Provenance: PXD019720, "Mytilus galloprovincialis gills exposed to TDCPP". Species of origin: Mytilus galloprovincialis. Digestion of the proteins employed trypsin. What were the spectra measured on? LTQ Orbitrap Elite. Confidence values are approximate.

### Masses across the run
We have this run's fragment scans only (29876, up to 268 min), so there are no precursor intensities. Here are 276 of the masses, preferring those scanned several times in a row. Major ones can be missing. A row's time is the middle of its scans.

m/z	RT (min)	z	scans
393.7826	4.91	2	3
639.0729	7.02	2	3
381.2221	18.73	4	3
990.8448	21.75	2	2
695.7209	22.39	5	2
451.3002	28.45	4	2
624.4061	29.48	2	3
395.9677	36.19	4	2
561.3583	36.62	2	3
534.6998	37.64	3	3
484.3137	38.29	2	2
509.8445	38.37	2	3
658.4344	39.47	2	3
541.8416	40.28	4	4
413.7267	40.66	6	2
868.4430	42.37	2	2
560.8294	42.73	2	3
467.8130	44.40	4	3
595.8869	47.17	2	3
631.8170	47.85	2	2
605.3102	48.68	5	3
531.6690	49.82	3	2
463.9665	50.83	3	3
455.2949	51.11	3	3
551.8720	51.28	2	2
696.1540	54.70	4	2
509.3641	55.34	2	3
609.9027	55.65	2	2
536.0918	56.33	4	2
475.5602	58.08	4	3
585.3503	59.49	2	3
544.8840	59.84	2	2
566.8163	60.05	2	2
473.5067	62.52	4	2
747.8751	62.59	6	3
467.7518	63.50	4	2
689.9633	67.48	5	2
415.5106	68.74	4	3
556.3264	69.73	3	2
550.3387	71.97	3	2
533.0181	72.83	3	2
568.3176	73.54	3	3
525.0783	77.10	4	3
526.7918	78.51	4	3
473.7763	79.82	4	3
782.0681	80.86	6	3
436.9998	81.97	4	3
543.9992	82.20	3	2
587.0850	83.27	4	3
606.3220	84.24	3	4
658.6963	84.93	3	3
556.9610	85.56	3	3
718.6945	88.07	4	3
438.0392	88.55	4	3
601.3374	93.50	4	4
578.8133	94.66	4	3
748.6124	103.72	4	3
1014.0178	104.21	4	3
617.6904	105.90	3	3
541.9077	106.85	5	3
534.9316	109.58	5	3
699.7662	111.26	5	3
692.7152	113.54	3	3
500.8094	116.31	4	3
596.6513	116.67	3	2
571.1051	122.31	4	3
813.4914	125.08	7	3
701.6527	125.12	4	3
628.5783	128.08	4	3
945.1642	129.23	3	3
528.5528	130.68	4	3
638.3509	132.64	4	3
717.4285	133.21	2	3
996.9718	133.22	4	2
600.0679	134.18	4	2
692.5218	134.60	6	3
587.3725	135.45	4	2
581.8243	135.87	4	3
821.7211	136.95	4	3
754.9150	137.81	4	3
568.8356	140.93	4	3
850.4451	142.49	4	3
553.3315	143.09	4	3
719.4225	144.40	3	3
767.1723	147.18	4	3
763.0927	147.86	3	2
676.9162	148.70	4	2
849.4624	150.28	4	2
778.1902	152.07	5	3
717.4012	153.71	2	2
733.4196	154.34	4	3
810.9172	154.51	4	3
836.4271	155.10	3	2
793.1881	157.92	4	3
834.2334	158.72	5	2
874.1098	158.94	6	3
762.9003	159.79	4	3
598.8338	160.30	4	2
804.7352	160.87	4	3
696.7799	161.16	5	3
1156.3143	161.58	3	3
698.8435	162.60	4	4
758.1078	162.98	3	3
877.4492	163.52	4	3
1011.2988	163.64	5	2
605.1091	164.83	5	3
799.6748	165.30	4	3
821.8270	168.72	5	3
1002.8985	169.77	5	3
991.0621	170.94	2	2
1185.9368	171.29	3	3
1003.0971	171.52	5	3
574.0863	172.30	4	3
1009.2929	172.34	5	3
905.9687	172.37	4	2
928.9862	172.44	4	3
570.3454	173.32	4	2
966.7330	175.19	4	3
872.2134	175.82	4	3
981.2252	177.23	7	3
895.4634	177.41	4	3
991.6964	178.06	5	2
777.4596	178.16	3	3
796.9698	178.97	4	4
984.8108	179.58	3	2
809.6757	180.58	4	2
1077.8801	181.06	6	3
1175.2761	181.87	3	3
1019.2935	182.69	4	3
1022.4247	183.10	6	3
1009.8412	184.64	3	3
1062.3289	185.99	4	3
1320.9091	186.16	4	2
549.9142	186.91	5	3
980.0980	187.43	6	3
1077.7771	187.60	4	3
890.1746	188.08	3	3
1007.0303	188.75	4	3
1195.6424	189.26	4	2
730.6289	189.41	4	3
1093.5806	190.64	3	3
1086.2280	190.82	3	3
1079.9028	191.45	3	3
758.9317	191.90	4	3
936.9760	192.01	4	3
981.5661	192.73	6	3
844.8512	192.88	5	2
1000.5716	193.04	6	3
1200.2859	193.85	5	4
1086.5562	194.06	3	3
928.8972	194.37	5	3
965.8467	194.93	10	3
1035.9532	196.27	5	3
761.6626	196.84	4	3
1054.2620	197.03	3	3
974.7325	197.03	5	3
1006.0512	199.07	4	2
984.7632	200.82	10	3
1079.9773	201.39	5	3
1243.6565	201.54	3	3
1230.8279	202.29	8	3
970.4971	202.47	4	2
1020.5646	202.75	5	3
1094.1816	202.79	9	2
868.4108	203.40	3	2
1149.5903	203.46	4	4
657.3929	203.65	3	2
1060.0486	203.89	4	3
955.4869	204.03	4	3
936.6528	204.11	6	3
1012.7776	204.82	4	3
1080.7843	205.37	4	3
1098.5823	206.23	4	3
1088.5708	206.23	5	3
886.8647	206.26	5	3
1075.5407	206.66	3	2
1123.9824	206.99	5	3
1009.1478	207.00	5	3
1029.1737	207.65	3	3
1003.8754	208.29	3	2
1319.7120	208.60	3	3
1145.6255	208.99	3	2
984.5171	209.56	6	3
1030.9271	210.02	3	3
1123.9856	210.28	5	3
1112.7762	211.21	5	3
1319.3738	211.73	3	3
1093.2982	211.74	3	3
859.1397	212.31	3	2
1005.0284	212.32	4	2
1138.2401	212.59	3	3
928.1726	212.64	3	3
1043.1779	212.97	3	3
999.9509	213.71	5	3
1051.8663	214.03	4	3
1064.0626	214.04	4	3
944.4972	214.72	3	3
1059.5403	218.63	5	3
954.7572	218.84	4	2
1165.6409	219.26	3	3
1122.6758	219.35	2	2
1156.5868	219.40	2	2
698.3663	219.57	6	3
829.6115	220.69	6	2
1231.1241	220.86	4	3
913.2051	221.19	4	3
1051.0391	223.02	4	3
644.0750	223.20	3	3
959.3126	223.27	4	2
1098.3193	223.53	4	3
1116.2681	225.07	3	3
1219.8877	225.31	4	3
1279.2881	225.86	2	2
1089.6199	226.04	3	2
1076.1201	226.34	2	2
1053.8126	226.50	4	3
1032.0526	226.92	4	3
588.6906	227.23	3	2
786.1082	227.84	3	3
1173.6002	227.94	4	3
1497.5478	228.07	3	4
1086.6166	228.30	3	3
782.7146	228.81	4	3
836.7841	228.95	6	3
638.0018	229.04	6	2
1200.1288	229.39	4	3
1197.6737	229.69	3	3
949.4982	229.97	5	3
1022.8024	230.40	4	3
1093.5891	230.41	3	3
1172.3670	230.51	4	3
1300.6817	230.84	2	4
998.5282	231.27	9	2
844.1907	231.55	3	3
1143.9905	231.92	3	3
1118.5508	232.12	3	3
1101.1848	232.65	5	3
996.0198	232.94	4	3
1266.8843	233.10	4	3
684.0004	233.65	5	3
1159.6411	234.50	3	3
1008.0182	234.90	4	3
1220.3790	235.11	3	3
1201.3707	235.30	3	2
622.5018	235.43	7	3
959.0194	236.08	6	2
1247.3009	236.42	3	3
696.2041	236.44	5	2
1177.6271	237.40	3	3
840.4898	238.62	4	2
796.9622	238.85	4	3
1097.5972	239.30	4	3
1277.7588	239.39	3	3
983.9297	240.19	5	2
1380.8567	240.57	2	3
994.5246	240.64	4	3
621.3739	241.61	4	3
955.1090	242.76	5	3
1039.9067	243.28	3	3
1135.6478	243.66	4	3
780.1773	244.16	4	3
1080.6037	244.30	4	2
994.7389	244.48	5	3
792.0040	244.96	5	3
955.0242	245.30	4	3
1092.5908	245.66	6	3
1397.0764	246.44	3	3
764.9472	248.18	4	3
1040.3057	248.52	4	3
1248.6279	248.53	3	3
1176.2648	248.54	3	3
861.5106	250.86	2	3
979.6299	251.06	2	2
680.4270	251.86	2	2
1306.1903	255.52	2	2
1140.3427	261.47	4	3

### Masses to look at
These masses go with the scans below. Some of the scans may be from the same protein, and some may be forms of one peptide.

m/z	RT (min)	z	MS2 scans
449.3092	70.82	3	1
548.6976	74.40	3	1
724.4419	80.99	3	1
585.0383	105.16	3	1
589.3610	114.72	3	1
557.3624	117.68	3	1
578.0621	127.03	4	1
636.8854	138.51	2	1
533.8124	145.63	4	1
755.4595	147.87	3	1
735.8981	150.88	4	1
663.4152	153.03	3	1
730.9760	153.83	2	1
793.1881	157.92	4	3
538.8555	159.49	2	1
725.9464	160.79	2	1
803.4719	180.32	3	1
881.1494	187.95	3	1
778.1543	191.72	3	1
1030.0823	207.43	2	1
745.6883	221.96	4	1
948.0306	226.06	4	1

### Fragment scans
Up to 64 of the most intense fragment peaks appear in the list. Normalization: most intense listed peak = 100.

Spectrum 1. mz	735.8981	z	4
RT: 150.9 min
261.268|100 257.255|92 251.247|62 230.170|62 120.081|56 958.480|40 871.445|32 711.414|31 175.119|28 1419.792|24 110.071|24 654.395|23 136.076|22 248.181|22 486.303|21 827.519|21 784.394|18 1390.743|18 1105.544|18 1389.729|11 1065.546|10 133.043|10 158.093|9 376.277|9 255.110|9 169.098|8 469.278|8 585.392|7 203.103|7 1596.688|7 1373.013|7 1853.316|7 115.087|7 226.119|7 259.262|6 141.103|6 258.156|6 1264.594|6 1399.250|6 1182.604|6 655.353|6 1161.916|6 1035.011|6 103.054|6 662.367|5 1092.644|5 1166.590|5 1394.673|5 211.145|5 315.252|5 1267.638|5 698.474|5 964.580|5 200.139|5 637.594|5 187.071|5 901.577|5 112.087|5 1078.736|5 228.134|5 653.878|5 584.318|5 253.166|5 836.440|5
Peak identities: 110.071 -> immonium H, 112.087 -> immonium R-NH3, 120.081 -> immonium F, 133.043 -> immonium C(cam), 158.093 -> y(1)-NH3, 175.119 -> y(1), 200.139 -> a(2), 226.119 -> int(GPA), 228.134 -> b(2), 230.170 -> cleaved tag, 258.156 -> y(2)-H2O, 469.278 -> y(4)-NH3, 486.303 -> y(4), 585.392 -> b(3), 654.395 -> y(6), 698.474 -> b(4), 711.414 -> y(7), 827.519 -> b(5), 871.445 -> y(8), 958.480 -> y(9), 964.580 -> b(6), 1092.644 -> b(7), 1105.544 -> y(10), 1419.792 -> b(10)
Peptide candidates:
1) NIK[TMT6plex]LEHQNVNLFGVFSC[Carbamidomethyl]GPAPLTR (prob. 0.99)

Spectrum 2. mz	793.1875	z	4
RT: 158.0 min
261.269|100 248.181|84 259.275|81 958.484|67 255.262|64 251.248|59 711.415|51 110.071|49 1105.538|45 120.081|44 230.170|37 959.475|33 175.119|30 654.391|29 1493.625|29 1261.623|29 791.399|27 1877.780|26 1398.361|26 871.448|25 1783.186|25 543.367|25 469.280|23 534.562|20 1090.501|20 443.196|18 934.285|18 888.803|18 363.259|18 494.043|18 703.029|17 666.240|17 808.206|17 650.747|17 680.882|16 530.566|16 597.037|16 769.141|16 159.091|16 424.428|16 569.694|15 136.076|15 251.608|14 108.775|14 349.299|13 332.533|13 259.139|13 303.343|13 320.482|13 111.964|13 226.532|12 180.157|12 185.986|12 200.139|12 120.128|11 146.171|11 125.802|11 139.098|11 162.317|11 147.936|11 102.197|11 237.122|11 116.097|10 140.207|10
Relative to scan 1, this peptide measures about 229.16 Da heavier. Shared peaks include scan 1's y(1), y(6), y(7), y(8), y(9) and y(10).
Peak identities: 110.071 -> immonium H, 120.081 -> immonium F, 175.119 -> y(1), 230.170 -> cleaved tag, 259.139 -> y(2)-NH3, 469.280 -> y(4)-NH3, 654.391 -> y(6), 711.415 -> y(7), 871.448 -> y(8), 958.484 -> y(9), 1105.538 -> y(10), 1261.623 -> y(12)
Peptide candidates:
1) [TMT6plex]-NIK[TMT6plex]LEHQNVNLFGVFSC[Carbamidomethyl]GPAPLTR (prob. 0.90)

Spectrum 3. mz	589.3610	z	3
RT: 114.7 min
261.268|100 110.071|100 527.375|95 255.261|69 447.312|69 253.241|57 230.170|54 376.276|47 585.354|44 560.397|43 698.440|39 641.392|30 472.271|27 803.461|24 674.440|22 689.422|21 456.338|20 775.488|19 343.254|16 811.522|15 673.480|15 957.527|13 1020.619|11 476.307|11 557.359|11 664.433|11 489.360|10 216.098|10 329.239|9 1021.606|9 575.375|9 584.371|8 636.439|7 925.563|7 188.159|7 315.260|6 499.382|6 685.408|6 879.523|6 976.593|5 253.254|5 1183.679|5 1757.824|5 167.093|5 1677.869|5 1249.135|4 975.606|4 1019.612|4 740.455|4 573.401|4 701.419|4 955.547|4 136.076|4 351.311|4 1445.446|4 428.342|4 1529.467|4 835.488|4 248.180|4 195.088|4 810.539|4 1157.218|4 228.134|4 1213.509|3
Peak identities: 110.071 -> immonium H, 230.170 -> cleaved tag, 376.276 -> y(1), 447.312 -> y(2), 472.271 -> b(3), 557.359 -> a(4), 584.371 -> y(3), 585.354 -> b(4), 641.392 -> y(4), 698.440 -> b(5), 740.455 -> y(5), 811.522 -> b(6), 925.563 -> b(7), 955.547 -> y(7)
Peptide candidates:
1) [TMT6plex]-AGNILLNTVGHAK[TMT6plex] (prob. 0.99)
Likely interfering peptide: [TMT6plex]-VFVNNPGHLAIK[TMT6plex] [z=3] - 476.307 -> b(2), 489.360 -> y(2), 560.397 -> y(3), 575.375 -> b(3), 673.480 -> y(4), 689.422 -> b(4), 803.461 -> b(5), 810.539 -> y(5), 957.527 -> b(7)

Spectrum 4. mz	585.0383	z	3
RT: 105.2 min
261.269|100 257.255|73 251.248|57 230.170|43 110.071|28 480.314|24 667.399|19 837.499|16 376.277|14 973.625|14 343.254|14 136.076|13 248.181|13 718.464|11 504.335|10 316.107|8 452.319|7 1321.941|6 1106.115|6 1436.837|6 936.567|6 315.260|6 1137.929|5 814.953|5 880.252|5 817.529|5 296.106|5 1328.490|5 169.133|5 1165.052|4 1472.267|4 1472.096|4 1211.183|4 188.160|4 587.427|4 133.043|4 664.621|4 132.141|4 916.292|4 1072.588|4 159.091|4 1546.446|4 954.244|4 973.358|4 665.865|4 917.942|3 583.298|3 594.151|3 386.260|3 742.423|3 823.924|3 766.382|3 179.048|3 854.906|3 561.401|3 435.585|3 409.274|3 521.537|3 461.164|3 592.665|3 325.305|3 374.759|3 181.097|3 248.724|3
Peak identities: 136.076 -> immonium Y, 230.170 -> cleaved tag, 376.277 -> y(1), 409.274 -> b(3)(2+), 504.335 -> y(2), 587.427 -> b(1), 667.399 -> y(3), 718.464 -> b(2), 817.529 -> b(3), 837.499 -> y(5), 936.567 -> y(6), 973.625 -> b(5)
Peptide candidates:
1) [TMT6plex]-K[TMT6plex]MVVGIYQK[TMT6plex] (prob. 0.99)

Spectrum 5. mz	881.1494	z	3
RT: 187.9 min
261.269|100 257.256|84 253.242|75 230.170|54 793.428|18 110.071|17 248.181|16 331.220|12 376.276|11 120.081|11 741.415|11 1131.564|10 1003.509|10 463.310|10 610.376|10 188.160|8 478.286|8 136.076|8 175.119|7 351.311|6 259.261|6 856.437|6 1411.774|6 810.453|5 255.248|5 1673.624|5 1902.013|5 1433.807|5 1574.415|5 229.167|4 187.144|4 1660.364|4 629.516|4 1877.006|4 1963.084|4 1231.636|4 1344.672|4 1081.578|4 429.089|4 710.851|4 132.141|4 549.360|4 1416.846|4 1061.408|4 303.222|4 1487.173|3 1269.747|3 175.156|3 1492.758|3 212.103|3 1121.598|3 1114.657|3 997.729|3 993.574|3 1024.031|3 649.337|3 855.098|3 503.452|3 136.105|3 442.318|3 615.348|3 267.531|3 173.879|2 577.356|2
Peak identities: 120.081 -> immonium F, 230.170 -> cleaved tag, 303.222 -> a(1), 331.220 -> b(1), 376.276 -> y(1), 463.310 -> y(2), 478.286 -> b(2), 549.360 -> a(3), 577.356 -> b(3), 610.376 -> y(3), 741.415 -> y(4), 793.428 -> b(5), 856.437 -> y(5), 1003.509 -> y(6), 1024.031 -> y(13)-H2O(2+), 1131.564 -> y(7), 1344.672 -> y(9), 1411.774 -> b(8)
Peptide candidates:
1) [TMT6plex]-TFVTDK[TMT6plex]FNVQFDMFSK[TMT6plex] (prob. 0.99)

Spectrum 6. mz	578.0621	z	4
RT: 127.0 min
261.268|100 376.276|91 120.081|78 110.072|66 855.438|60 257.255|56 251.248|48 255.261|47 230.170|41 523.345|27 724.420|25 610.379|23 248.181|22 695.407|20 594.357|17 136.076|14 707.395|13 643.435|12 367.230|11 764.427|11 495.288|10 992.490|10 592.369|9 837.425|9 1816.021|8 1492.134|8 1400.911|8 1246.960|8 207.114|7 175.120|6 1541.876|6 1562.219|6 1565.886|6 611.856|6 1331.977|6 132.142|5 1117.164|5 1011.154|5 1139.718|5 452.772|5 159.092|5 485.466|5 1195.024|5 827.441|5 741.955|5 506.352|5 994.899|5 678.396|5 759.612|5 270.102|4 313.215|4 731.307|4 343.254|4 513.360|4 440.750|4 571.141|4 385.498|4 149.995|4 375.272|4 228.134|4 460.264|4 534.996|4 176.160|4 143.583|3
Peak identities: 110.072 -> immonium H, 120.081 -> immonium F, 136.076 -> immonium Y, 228.134 -> int(QV), 230.170 -> cleaved tag, 367.230 -> b(1), 376.276 -> y(1), 495.288 -> b(2), 523.345 -> y(2), 592.369 -> y(3)-H2O, 594.357 -> b(3), 610.379 -> y(3), 695.407 -> b(4), 707.395 -> y(4)-NH3, 724.420 -> y(4), 827.441 -> a(5), 837.425 -> b(5)-H2O, 855.438 -> b(5), 992.490 -> b(6)
Peptide candidates:
1) [TMT6plex]-HQVTC[Carbamidomethyl]HLGYFLNSFK[TMT6plex] (prob. 0.99)

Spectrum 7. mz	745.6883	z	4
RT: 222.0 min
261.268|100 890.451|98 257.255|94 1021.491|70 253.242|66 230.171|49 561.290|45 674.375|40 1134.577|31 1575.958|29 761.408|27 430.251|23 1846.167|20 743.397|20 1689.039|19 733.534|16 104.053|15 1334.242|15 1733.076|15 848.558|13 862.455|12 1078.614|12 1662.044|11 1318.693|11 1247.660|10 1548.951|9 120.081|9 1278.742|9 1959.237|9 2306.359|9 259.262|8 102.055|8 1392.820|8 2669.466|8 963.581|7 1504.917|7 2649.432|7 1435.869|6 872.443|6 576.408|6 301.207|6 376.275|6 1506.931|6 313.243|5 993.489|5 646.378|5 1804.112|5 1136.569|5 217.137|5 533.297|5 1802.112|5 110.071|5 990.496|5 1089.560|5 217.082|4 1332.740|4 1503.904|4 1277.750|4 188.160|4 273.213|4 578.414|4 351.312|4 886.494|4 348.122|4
Peak identities: 102.055 -> immonium E, 104.053 -> immonium M, 217.082 -> int(SE), 230.171 -> cleaved tag, 273.213 -> a(1), 301.207 -> b(1), 348.122 -> int(SEM), 376.275 -> y(1), 430.251 -> b(2), 533.297 -> a(3), 561.290 -> b(3), 646.378 -> a(4), 674.375 -> b(4), 733.534 -> y(2), 743.397 -> b(5)-H2O, 761.408 -> b(5), 848.558 -> y(3), 862.455 -> a(6), 872.443 -> b(6)-H2O, 890.451 -> b(6), 963.581 -> y(4), 993.489 -> a(7), 1021.491 -> b(7), 1078.614 -> y(5), 1134.577 -> b(8), 1247.660 -> b(9), 1318.693 -> b(10), 1435.869 -> y(6), 1548.951 -> y(7), 1662.044 -> y(8), 1733.076 -> y(9), 1846.167 -> y(10), 1959.237 -> y(11), 2306.359 -> y(14)
Peptide candidates:
1) [TMT6plex]-AEMISEMLLALIK[TMT6plex]DDDK[TMT6plex]K[TMT6plex] (prob. 0.99)

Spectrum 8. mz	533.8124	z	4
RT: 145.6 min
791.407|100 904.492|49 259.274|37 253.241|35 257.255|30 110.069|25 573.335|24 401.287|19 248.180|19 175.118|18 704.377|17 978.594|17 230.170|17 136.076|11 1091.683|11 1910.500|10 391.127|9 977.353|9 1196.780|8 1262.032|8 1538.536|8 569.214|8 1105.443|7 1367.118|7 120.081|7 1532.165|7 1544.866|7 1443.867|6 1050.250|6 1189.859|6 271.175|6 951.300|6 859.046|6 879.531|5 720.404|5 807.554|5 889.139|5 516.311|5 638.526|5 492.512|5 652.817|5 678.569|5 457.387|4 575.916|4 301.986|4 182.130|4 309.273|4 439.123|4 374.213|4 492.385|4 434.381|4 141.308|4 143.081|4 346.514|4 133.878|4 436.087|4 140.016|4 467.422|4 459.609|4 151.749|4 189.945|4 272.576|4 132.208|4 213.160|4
Peak identities: 110.069 -> immonium H, 136.076 -> immonium Y, 175.118 -> y(1), 213.160 -> int(VI), 230.170 -> cleaved tag, 271.175 -> y(2)-NH3, 391.127 -> int(SMGD), 401.287 -> y(3), 516.311 -> y(4), 573.335 -> y(5), 704.377 -> y(6), 791.407 -> y(7), 879.531 -> b(3), 904.492 -> y(8), 978.594 -> b(4), 1091.683 -> b(5)
Peptide candidates:
1) [TMT6plex]-YK[TMT6plex]EVIHLSMGDILR (prob. 0.99)

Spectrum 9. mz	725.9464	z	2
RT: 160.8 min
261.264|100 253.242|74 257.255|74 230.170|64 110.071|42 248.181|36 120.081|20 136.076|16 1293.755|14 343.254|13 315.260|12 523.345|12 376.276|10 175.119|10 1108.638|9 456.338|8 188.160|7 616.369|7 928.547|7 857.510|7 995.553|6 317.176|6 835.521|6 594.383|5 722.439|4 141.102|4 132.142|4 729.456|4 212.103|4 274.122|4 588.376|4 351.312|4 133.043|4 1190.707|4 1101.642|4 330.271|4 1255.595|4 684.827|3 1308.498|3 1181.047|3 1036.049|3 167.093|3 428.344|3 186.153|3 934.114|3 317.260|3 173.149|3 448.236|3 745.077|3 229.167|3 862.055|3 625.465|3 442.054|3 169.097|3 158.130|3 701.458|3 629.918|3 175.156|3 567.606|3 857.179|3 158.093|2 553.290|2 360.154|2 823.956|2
Peak identities: 120.081 -> immonium F, 133.043 -> immonium C(cam), 230.170 -> cleaved tag, 315.260 -> a(1), 343.254 -> b(1), 376.276 -> y(1), 428.344 -> a(2), 456.338 -> b(2), 523.345 -> y(2), 588.376 -> a(3), 594.383 -> y(3), 616.369 -> b(3), 701.458 -> a(4), 722.439 -> y(4), 729.456 -> b(4), 835.521 -> y(5), 857.510 -> b(5), 928.547 -> b(6), 995.553 -> y(6), 1108.638 -> y(7)
Peptide candidates:
1) [TMT6plex]-IIC[Carbamidomethyl]LQAFK[TMT6plex] (prob. 0.99)

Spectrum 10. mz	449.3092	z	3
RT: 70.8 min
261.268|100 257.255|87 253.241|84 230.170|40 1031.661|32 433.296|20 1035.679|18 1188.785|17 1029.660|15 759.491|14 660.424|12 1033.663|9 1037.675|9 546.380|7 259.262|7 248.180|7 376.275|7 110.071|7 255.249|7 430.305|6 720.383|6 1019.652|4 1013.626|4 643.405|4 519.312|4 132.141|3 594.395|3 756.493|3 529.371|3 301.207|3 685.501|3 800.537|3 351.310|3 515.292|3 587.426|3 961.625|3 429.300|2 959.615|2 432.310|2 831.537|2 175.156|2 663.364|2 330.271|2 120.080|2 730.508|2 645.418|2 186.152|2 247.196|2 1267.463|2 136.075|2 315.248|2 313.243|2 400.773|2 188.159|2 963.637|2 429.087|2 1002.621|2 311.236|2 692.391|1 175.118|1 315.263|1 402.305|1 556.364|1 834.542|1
Peak identities: none
Peptide candidates: no confident match

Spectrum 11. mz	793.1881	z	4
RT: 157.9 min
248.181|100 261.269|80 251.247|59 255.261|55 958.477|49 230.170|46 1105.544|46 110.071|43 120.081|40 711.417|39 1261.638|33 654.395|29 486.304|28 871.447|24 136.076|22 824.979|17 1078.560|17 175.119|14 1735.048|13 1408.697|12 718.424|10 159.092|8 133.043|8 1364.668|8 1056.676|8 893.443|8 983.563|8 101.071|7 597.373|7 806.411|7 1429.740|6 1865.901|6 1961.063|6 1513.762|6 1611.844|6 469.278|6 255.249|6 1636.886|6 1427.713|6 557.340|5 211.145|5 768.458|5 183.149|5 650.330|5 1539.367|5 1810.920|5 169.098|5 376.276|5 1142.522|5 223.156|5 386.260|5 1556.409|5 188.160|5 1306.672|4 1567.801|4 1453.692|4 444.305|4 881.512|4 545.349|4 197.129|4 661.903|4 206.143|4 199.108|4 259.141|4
The same precursor as scan 2 and at about the same time. The peaks in common include scan 2's y(1), y(6), y(7), y(8), y(9), y(10) and y(12).
Peak identities: 101.071 -> immonium Q, 110.071 -> immonium H, 120.081 -> immonium F, 133.043 -> immonium C(cam), 169.098 -> int(PA), 175.119 -> y(1), 183.149 -> int(PL-CO), 211.145 -> int(PL), 230.170 -> cleaved tag, 259.141 -> y(2)-NH3, 469.278 -> y(4)-NH3, 486.304 -> y(4), 557.340 -> y(5), 597.373 -> b(6)(2+), 654.395 -> y(6), 711.417 -> y(7), 718.424 -> b(8)(2+), 824.979 -> b(10)(2+), 871.447 -> y(8), 881.512 -> b(11)(2+), 958.477 -> y(9), 983.563 -> b(13)(2+), 1056.676 -> b(5), 1105.544 -> y(10), 1261.638 -> y(12), 1408.697 -> y(13)
Peptide candidates:
1) [TMT6plex]-NIK[TMT6plex]LEHQNVNLFGVFSC[Carbamidomethyl]GPAPLTR (prob. 0.99)

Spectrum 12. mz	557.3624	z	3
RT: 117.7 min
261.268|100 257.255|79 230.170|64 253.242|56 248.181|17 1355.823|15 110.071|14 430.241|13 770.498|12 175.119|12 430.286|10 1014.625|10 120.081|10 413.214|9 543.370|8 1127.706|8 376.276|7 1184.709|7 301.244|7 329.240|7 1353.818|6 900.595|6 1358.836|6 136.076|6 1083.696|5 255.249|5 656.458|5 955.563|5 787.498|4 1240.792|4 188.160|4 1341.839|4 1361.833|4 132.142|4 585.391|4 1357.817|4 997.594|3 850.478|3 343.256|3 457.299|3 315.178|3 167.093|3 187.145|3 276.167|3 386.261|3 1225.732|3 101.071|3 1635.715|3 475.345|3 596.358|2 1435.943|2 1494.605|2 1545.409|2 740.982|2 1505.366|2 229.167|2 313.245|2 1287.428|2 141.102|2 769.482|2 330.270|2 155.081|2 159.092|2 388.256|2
Peak identities: 175.119 -> y(1), 230.170 -> cleaved tag, 276.167 -> y(2), 301.244 -> a(1), 315.178 -> y(3)-H2O, 329.240 -> b(1), 413.214 -> y(4)-NH3, 430.241 -> y(4), 430.286 -> b(2), 543.370 -> b(3), 585.391 -> int(NLK[TMT6plex]), 656.458 -> b(4), 769.482 -> y(5)-H2O, 770.498 -> b(5), 787.498 -> y(5), 997.594 -> y(7)-NH3, 1014.625 -> y(7), 1127.706 -> y(8), 1240.792 -> y(9), 1341.839 -> y(10)
Peptide candidates:
1) [TMT6plex]-VTLINLK[TMT6plex]PGTR (prob. 0.99)

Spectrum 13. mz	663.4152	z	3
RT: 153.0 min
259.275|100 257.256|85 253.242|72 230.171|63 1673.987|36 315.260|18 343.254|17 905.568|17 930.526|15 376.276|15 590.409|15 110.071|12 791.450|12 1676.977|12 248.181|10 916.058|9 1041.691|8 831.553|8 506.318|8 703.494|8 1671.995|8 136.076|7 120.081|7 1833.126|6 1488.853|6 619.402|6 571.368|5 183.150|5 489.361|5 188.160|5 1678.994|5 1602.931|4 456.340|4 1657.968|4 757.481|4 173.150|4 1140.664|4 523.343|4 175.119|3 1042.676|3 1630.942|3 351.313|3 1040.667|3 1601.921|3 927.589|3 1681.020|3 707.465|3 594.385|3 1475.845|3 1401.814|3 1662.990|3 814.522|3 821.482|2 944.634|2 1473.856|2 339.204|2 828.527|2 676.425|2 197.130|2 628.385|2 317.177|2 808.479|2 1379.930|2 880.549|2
Peak identities: 136.076 -> immonium Y, 230.171 -> cleaved tag, 315.260 -> a(1), 339.204 -> int(PIQ), 343.254 -> b(1), 376.276 -> y(1), 489.361 -> y(2), 506.318 -> b(2), 590.409 -> y(3), 619.402 -> b(3), 676.425 -> b(4), 703.494 -> y(4), 791.450 -> b(5), 814.522 -> y(5)-NH3, 831.553 -> y(5), 930.526 -> b(6)-NH3, 944.634 -> y(6), 1041.691 -> y(7), 1140.664 -> b(8)-NH3
Peptide candidates:
1) [TMT6plex]-LYLGDRPIQITLK[TMT6plex] (prob. 0.99)

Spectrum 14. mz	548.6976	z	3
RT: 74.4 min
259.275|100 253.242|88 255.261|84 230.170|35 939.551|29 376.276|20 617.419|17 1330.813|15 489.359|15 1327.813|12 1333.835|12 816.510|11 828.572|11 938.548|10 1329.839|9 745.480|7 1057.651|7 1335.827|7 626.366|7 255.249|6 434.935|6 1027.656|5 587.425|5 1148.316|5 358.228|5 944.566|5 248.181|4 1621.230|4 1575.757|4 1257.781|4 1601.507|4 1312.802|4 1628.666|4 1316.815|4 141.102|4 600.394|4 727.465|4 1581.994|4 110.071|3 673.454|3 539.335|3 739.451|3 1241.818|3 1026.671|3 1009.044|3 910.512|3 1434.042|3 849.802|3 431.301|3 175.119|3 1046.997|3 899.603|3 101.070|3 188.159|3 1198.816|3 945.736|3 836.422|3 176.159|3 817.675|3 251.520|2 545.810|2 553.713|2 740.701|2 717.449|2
Peak identities: 101.070 -> immonium Q, 230.170 -> cleaved tag, 376.276 -> y(1), 489.359 -> y(2), 587.425 -> b(1), 600.394 -> y(3)-NH3, 617.419 -> y(3), 727.465 -> y(4)-H2O, 745.480 -> y(4), 816.510 -> y(5), 828.572 -> b(3), 899.603 -> b(4), 944.566 -> y(6), 1027.656 -> b(5), 1057.651 -> y(7)
Peptide candidates:
1) [TMT6plex]-K[TMT6plex]LQAQQLK[TMT6plex] (prob. 0.85)
2) [TMT6plex]-K[TMT6plex]LQAQQIK[TMT6plex] (prob. 0.15)

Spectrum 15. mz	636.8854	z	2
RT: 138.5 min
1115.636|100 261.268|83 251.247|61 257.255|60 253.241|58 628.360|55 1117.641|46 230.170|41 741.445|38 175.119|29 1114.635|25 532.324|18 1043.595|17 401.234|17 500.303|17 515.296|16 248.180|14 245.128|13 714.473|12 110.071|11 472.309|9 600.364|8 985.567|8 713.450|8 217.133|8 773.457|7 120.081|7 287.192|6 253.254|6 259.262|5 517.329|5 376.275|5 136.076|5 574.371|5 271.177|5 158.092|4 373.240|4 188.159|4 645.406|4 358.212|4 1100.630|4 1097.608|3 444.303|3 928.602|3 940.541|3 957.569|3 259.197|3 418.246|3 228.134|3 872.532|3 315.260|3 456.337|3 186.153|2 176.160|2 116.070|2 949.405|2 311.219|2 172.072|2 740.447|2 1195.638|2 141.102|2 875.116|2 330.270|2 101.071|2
Peak identities: 101.071 -> immonium Q, 120.081 -> immonium F, 158.092 -> y(1)-NH3, 175.119 -> y(1), 230.170 -> cleaved tag, 259.197 -> a(1), 271.177 -> y(2)-NH3, 287.192 -> b(1), 358.212 -> int(LPF), 373.240 -> a(2), 401.234 -> b(2), 418.246 -> y(3)-NH3, 472.309 -> a(3), 500.303 -> b(3), 515.296 -> y(4)-NH3, 532.324 -> y(4), 600.364 -> a(4), 628.360 -> b(4), 645.406 -> y(5), 713.450 -> a(5), 741.445 -> b(5), 872.532 -> y(7), 957.569 -> a(7), 985.567 -> b(7)
Peptide candidates:
1) [TMT6plex]-GNVQLPFIR (prob. 0.99)

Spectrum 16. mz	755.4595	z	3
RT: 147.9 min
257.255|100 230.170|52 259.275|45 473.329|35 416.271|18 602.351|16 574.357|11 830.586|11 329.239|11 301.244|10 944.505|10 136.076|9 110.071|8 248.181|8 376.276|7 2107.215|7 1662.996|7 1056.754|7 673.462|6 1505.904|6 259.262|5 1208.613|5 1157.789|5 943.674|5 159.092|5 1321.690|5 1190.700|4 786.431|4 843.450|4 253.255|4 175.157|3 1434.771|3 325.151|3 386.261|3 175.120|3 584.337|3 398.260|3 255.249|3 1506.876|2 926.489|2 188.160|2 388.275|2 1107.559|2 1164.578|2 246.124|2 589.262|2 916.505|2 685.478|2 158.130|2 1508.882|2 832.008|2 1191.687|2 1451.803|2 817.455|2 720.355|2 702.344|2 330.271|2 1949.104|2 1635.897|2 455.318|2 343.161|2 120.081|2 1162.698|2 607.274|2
Peak identities: 136.076 -> immonium Y, 159.092 -> immonium W, 230.170 -> cleaved tag, 301.244 -> a(1), 329.239 -> b(1), 343.161 -> int(PSGT), 376.276 -> y(1), 388.275 -> a(2), 398.260 -> b(2)-H2O, 416.271 -> b(2), 455.318 -> y(2)-H2O, 473.329 -> y(2), 574.357 -> a(3), 584.337 -> b(3)-H2O, 602.351 -> b(3), 607.274 -> int(PSGTYT), 685.478 -> int(TLIK[TMT6plex]), 786.431 -> b(5), 830.586 -> y(3), 832.008 -> y(11)(2+), 843.450 -> b(6), 916.505 -> a(7), 926.489 -> b(7)-H2O, 943.674 -> y(4), 944.505 -> b(7), 1056.754 -> y(5), 1107.559 -> b(8), 1157.789 -> y(6), 1208.613 -> b(9), 1321.690 -> b(10), 1434.771 -> b(11), 1662.996 -> y(11)
Peptide candidates:
1) [TMT6plex]-VSWPSGTYTLIK[TMT6plex]PK[TMT6plex] (prob. 0.99)

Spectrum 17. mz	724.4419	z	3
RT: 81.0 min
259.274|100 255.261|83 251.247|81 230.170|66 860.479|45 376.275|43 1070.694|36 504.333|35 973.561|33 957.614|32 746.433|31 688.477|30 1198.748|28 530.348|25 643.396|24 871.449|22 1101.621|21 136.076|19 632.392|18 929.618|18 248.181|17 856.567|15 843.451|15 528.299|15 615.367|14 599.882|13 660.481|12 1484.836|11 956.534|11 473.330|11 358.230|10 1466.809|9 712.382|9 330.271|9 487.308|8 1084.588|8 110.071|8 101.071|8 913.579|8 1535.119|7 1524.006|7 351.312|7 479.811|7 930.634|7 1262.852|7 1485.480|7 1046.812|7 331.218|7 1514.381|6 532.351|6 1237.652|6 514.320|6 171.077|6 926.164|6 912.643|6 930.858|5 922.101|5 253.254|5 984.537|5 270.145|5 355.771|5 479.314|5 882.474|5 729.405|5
Peak identities: 101.071 -> immonium Q, 230.170 -> cleaved tag, 270.145 -> int(PAT), 331.218 -> b(1), 376.275 -> y(1), 479.314 -> b(5)(2+), 487.308 -> y(2)-NH3, 504.333 -> y(2), 599.882 -> b(7)(2+), 615.367 -> y(3)-NH3, 632.392 -> y(3), 660.481 -> a(2), 688.477 -> b(2), 729.405 -> y(4)-NH3, 746.433 -> y(4), 843.451 -> y(5)-NH3, 856.567 -> b(4), 860.479 -> y(5), 929.618 -> a(5), 956.534 -> y(6)-NH3, 957.614 -> b(5), 973.561 -> y(6), 1070.694 -> b(6), 1084.588 -> y(7)-NH3, 1101.621 -> y(7), 1198.748 -> b(7), 1466.809 -> y(11)-NH3
Peptide candidates:
1) [TMT6plex]-TK[TMT6plex]PATIQLNNQQK[TMT6plex] (prob. 0.99)

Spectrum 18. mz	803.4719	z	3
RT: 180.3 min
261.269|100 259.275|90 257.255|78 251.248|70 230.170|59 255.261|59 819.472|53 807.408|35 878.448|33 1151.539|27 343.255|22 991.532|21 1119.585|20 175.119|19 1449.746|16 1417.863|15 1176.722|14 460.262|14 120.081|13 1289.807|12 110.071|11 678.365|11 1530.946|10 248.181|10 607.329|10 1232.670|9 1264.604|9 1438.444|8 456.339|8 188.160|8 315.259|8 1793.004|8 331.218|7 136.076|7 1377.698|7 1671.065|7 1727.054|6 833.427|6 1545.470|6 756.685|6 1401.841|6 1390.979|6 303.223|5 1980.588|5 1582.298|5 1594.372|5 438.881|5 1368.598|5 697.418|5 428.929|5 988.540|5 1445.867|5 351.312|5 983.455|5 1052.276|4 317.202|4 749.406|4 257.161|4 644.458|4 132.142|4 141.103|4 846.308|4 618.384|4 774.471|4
Peak identities: 120.081 -> immonium F, 175.119 -> y(1), 230.170 -> cleaved tag, 257.161 -> y(2)-NH3, 303.223 -> a(1), 331.218 -> b(1), 460.262 -> b(2), 607.329 -> b(3), 678.365 -> b(4), 807.408 -> b(5), 819.472 -> y(7), 878.448 -> b(6), 991.532 -> b(7), 1119.585 -> b(8), 1176.722 -> y(8), 1232.670 -> b(9), 1289.807 -> y(9), 1417.863 -> y(10), 1530.946 -> y(11)
Peptide candidates:
1) [TMT6plex]-TEFAEALQLK[TMT6plex]PTSLFVR (prob. 0.99)

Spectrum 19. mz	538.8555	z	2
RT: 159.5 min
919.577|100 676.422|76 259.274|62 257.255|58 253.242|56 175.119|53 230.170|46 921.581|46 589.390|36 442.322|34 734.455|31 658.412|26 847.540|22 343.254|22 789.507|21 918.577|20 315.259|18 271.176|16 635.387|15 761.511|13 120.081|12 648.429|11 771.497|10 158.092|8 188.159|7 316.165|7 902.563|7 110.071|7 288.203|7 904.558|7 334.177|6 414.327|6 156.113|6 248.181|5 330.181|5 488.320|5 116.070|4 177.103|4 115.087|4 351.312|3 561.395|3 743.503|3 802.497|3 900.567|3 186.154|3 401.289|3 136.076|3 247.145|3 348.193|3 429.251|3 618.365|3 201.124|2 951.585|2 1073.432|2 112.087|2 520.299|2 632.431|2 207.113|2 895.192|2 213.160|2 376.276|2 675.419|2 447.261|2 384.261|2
Peak identities: 112.087 -> immonium R-NH3, 120.081 -> immonium F, 158.092 -> y(1)-NH3, 175.119 -> y(1), 201.124 -> int(SI), 230.170 -> cleaved tag, 247.145 -> int(VF), 271.176 -> y(2)-NH3, 288.203 -> y(2), 315.259 -> a(1), 316.165 -> int(VFS-H2O), 330.181 -> int(FSI-H2O), 334.177 -> int(VFS), 343.254 -> b(1), 348.193 -> int(FSI), 384.261 -> y(3)-NH3, 401.289 -> y(3), 414.327 -> a(2), 442.322 -> b(2), 447.261 -> int(VFSI), 488.320 -> y(4), 561.395 -> a(3), 589.390 -> b(3), 618.365 -> y(5)-NH3, 635.387 -> y(5), 648.429 -> a(4), 658.412 -> b(4)-H2O, 676.422 -> b(4), 734.455 -> y(6), 761.511 -> a(5), 771.497 -> b(5)-H2O, 789.507 -> b(5)
Peptide candidates:
1) [TMT6plex]-LVFSIIR (prob. 0.98)

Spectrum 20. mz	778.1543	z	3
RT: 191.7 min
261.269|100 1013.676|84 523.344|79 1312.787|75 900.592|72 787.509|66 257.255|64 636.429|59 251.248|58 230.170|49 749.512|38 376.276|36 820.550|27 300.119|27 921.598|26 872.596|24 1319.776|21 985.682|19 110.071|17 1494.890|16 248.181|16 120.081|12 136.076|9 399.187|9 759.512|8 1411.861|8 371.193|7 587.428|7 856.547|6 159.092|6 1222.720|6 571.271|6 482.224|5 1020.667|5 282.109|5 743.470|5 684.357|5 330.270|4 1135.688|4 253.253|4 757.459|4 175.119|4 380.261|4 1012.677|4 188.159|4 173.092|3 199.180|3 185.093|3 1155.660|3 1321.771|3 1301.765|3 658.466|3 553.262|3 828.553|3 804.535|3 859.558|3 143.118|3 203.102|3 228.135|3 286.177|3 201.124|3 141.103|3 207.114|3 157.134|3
Peak identities: 120.081 -> immonium F, 173.092 -> int(TA), 185.093 -> int(PS), 201.124 -> int(VT), 230.170 -> cleaved tag, 282.109 -> int(PSD-H2O), 286.177 -> int(TAL), 300.119 -> int(PSD), 376.276 -> y(1), 399.187 -> int(PSDV), 523.344 -> y(2), 571.271 -> int(PSDVTA), 587.428 -> b(1), 636.429 -> y(3), 658.466 -> b(2), 749.512 -> y(4), 759.512 -> a(3), 787.509 -> b(3), 820.550 -> y(5), 872.596 -> a(4), 900.592 -> b(4), 921.598 -> y(6), 985.682 -> a(5), 1013.676 -> b(5), 1020.667 -> y(7), 1135.688 -> y(8), 1222.720 -> y(9), 1301.765 -> y(10)-H2O, 1312.787 -> b(8), 1319.776 -> y(10), 1411.861 -> b(9), 1494.890 -> b(10)-H2O
Peptide candidates:
1) [TMT6plex]-K[TMT6plex]AELLPSDVTALIFK[TMT6plex] (prob. 0.99)

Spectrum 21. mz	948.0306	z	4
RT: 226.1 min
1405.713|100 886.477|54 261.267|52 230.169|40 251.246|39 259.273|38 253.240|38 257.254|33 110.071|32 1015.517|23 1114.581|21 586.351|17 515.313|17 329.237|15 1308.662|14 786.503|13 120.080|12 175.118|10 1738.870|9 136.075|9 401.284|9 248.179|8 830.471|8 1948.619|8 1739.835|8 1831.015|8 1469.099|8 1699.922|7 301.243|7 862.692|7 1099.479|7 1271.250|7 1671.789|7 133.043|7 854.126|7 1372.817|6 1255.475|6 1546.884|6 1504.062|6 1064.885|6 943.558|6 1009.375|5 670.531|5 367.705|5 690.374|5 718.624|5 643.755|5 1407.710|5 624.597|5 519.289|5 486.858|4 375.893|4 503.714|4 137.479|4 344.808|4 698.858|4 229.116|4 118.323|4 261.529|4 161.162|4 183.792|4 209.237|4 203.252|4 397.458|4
Peak identities: 110.071 -> immonium H, 120.080 -> immonium F, 133.043 -> immonium C(cam), 175.118 -> y(1), 229.116 -> int(DI), 230.169 -> cleaved tag, 301.243 -> a(1), 329.237 -> b(1), 401.284 -> y(3), 515.313 -> b(2), 586.351 -> b(3), 786.503 -> int(PFIAK[TMT6plex]), 830.471 -> b(5), 886.477 -> y(7), 943.558 -> b(6), 1015.517 -> y(8), 1114.581 -> y(9), 1308.662 -> y(11), 1405.713 -> y(12)
Peptide candidates:
1) [TMT6plex]-VWAPFIAK[TMT6plex]PDILFDVNVPGHVEPC[Carbamidomethyl]LDILR (prob. 0.90)

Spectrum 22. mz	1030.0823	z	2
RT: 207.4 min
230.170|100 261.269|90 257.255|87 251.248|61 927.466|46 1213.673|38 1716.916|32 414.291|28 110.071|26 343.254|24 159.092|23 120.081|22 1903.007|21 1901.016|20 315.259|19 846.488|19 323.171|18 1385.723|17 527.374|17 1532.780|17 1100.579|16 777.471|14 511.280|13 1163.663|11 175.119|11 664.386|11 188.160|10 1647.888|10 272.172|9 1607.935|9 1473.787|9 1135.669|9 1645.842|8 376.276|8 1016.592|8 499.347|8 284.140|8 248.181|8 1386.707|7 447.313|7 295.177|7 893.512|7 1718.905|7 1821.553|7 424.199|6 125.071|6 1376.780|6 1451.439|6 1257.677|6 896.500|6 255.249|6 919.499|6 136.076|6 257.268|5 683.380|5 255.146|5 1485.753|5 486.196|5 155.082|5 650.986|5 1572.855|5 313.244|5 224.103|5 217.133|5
Peak identities: 120.081 -> immonium F, 175.119 -> y(1), 230.170 -> cleaved tag, 255.146 -> y(2)-NH3, 272.172 -> y(2), 315.259 -> a(1), 343.254 -> b(1), 414.291 -> b(2), 527.374 -> b(3), 683.380 -> y(6), 846.488 -> b(6), 896.500 -> y(8), 1016.592 -> b(8), 1100.579 -> y(10), 1135.669 -> a(9), 1163.663 -> b(9), 1213.673 -> y(11), 1376.780 -> b(11), 1385.723 -> y(13), 1532.780 -> y(14), 1645.842 -> y(15), 1716.916 -> y(16)
Peptide candidates:
1) [TMT6plex]-IALFGDLGFVNPQSVPR (prob. 0.99)

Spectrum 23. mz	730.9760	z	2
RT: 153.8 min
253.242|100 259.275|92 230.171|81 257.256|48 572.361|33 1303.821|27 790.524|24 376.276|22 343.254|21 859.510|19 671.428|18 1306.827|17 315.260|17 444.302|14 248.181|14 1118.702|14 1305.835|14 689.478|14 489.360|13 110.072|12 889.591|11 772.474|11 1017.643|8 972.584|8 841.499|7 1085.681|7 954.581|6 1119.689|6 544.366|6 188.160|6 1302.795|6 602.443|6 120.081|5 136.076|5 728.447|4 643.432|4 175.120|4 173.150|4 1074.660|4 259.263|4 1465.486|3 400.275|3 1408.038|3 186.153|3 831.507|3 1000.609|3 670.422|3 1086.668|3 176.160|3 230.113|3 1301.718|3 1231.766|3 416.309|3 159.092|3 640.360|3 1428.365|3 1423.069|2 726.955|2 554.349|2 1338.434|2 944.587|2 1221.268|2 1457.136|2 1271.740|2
Peak identities: 230.171 -> cleaved tag, 315.260 -> a(1), 343.254 -> b(1), 376.276 -> y(1), 416.309 -> a(2), 444.302 -> b(2), 489.360 -> y(2), 544.366 -> a(3), 554.349 -> b(3)-H2O, 572.361 -> b(3), 602.443 -> y(3), 643.432 -> a(4), 671.428 -> b(4), 689.478 -> y(4), 772.474 -> b(5), 790.524 -> y(5), 841.499 -> b(6)-H2O, 859.510 -> b(6), 889.591 -> y(6), 954.581 -> b(7)-H2O, 1017.643 -> y(7), 1085.681 -> b(8), 1118.702 -> y(8)
Peptide candidates:
1) [TMT6plex]-LTQVTSLLK[TMT6plex] (prob. 0.99)

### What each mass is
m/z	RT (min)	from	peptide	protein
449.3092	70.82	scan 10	not assigned	-
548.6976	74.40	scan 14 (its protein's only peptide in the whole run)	[TMT6plex]-K[TMT6plex]LQAQQLK[TMT6plex]	ATP synthase F1 subunit epsilon (A0A8B6EGJ2) (rests on one peptide)
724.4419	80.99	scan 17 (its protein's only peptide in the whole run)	[TMT6plex]-TK[TMT6plex]PATIQLNNQQK[TMT6plex]	Centrin-1 (A0A8B6H194) (rests on one peptide)
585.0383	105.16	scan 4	[TMT6plex]-K[TMT6plex]MVVGIYQK[TMT6plex]	NAD(P)H oxidase (H2O2-forming) (A0A8B6EV54)
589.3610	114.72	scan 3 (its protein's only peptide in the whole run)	[TMT6plex]-AGNILLNTVGHAK[TMT6plex]	non-specific serine/threonine protein kinase (A0A8B6EM96) (rests on one peptide)
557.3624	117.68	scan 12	[TMT6plex]-VTLINLK[TMT6plex]PGTR	Purple acid phosphatase (A0A8B6CEP5)
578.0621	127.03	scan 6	[TMT6plex]-HQVTC[Carbamidomethyl]HLGYFLNSFK[TMT6plex]	Uncharacterized protein (A0A8B6GHG6)
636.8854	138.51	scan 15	[TMT6plex]-GNVQLPFIR	NAD(P)H oxidase (H2O2-forming) (A0A8B6EV54)
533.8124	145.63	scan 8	[TMT6plex]-YK[TMT6plex]EVIHLSMGDILR	adenylate kinase (A0A8B6BEU5)
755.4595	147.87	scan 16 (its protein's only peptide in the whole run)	[TMT6plex]-VSWPSGTYTLIK[TMT6plex]PK[TMT6plex]	Apextrin C-terminal domain-containing protein (A0A8B6CCA8) (rests on one peptide)
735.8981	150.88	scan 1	NIK[TMT6plex]LEHQNVNLFGVFSC[Carbamidomethyl]GPAPLTR	NAD(P)H oxidase (H2O2-forming) (A0A8B6EV54)
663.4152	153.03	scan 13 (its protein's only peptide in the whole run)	[TMT6plex]-LYLGDRPIQITLK[TMT6plex]	TraB domain-containing protein (A0A8B6BZW0) (rests on one peptide)
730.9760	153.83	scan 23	[TMT6plex]-LTQVTSLLK[TMT6plex]	adenylate kinase (A0A8B6BEU5)
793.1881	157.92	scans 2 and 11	[TMT6plex]-NIK[TMT6plex]LEHQNVNLFGVFSC[Carbamidomethyl]GPAPLTR	NAD(P)H oxidase (H2O2-forming) (A0A8B6EV54)
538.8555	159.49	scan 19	[TMT6plex]-LVFSIIR	Small glutamine-rich tetratricopeptide repeat-containing protein alpha (A0A8B6BW66)
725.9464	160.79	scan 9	[TMT6plex]-IIC[Carbamidomethyl]LQAFK[TMT6plex]	NAD(P)H oxidase (H2O2-forming) (A0A8B6EV54)
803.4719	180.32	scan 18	[TMT6plex]-TEFAEALQLK[TMT6plex]PTSLFVR	NAD(P)H oxidase (H2O2-forming) (A0A8B6EV54)
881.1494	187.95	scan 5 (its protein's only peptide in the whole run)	[TMT6plex]-TFVTDK[TMT6plex]FNVQFDMFSK[TMT6plex]	Glutathione peroxidase (I6SBG2) (rests on one peptide)
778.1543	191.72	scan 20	[TMT6plex]-K[TMT6plex]AELLPSDVTALIFK[TMT6plex]	NAD(P)H oxidase (H2O2-forming) (A0A8B6EV54)
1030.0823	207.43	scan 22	[TMT6plex]-IALFGDLGFVNPQSVPR	Purple acid phosphatase (A0A8B6CEP5)
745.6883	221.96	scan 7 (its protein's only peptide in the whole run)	[TMT6plex]-AEMISEMLLALIK[TMT6plex]DDDK[TMT6plex]K[TMT6plex]	Sulfhydryl light chain (A0A8B6BHU6) (rests on one peptide)
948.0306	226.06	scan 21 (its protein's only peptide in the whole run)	[TMT6plex]-VWAPFIAK[TMT6plex]PDILFDVNVPGHVEPC[Carbamidomethyl]LDILR	Plexin A (A0A8B6CJU4) (rests on one peptide)

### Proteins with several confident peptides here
- Scans 1, 2, 4, 9, 11, 15, 18 and 20: 6 peptides of NAD(P)H oxidase (H2O2-forming) (MGAL_10B003361, A0A8B6EV54). These scans cover residues 132-140, 291-299, 833-840, 868-884, 1224-1238 and 1450-1473 of its 1497 residues.
- Scans 8 and 23: 2 peptides of adenylate kinase (MGAL_10B065799, A0A8B6BEU5). These scans cover residues 201-209 and 471-484 of its 1080 residues.
- Scans 12 and 22: 2 peptides of Purple acid phosphatase (MGAL_10B050541, A0A8B6CEP5). These scans cover residues 100-110 and 140-156 of its 446 residues.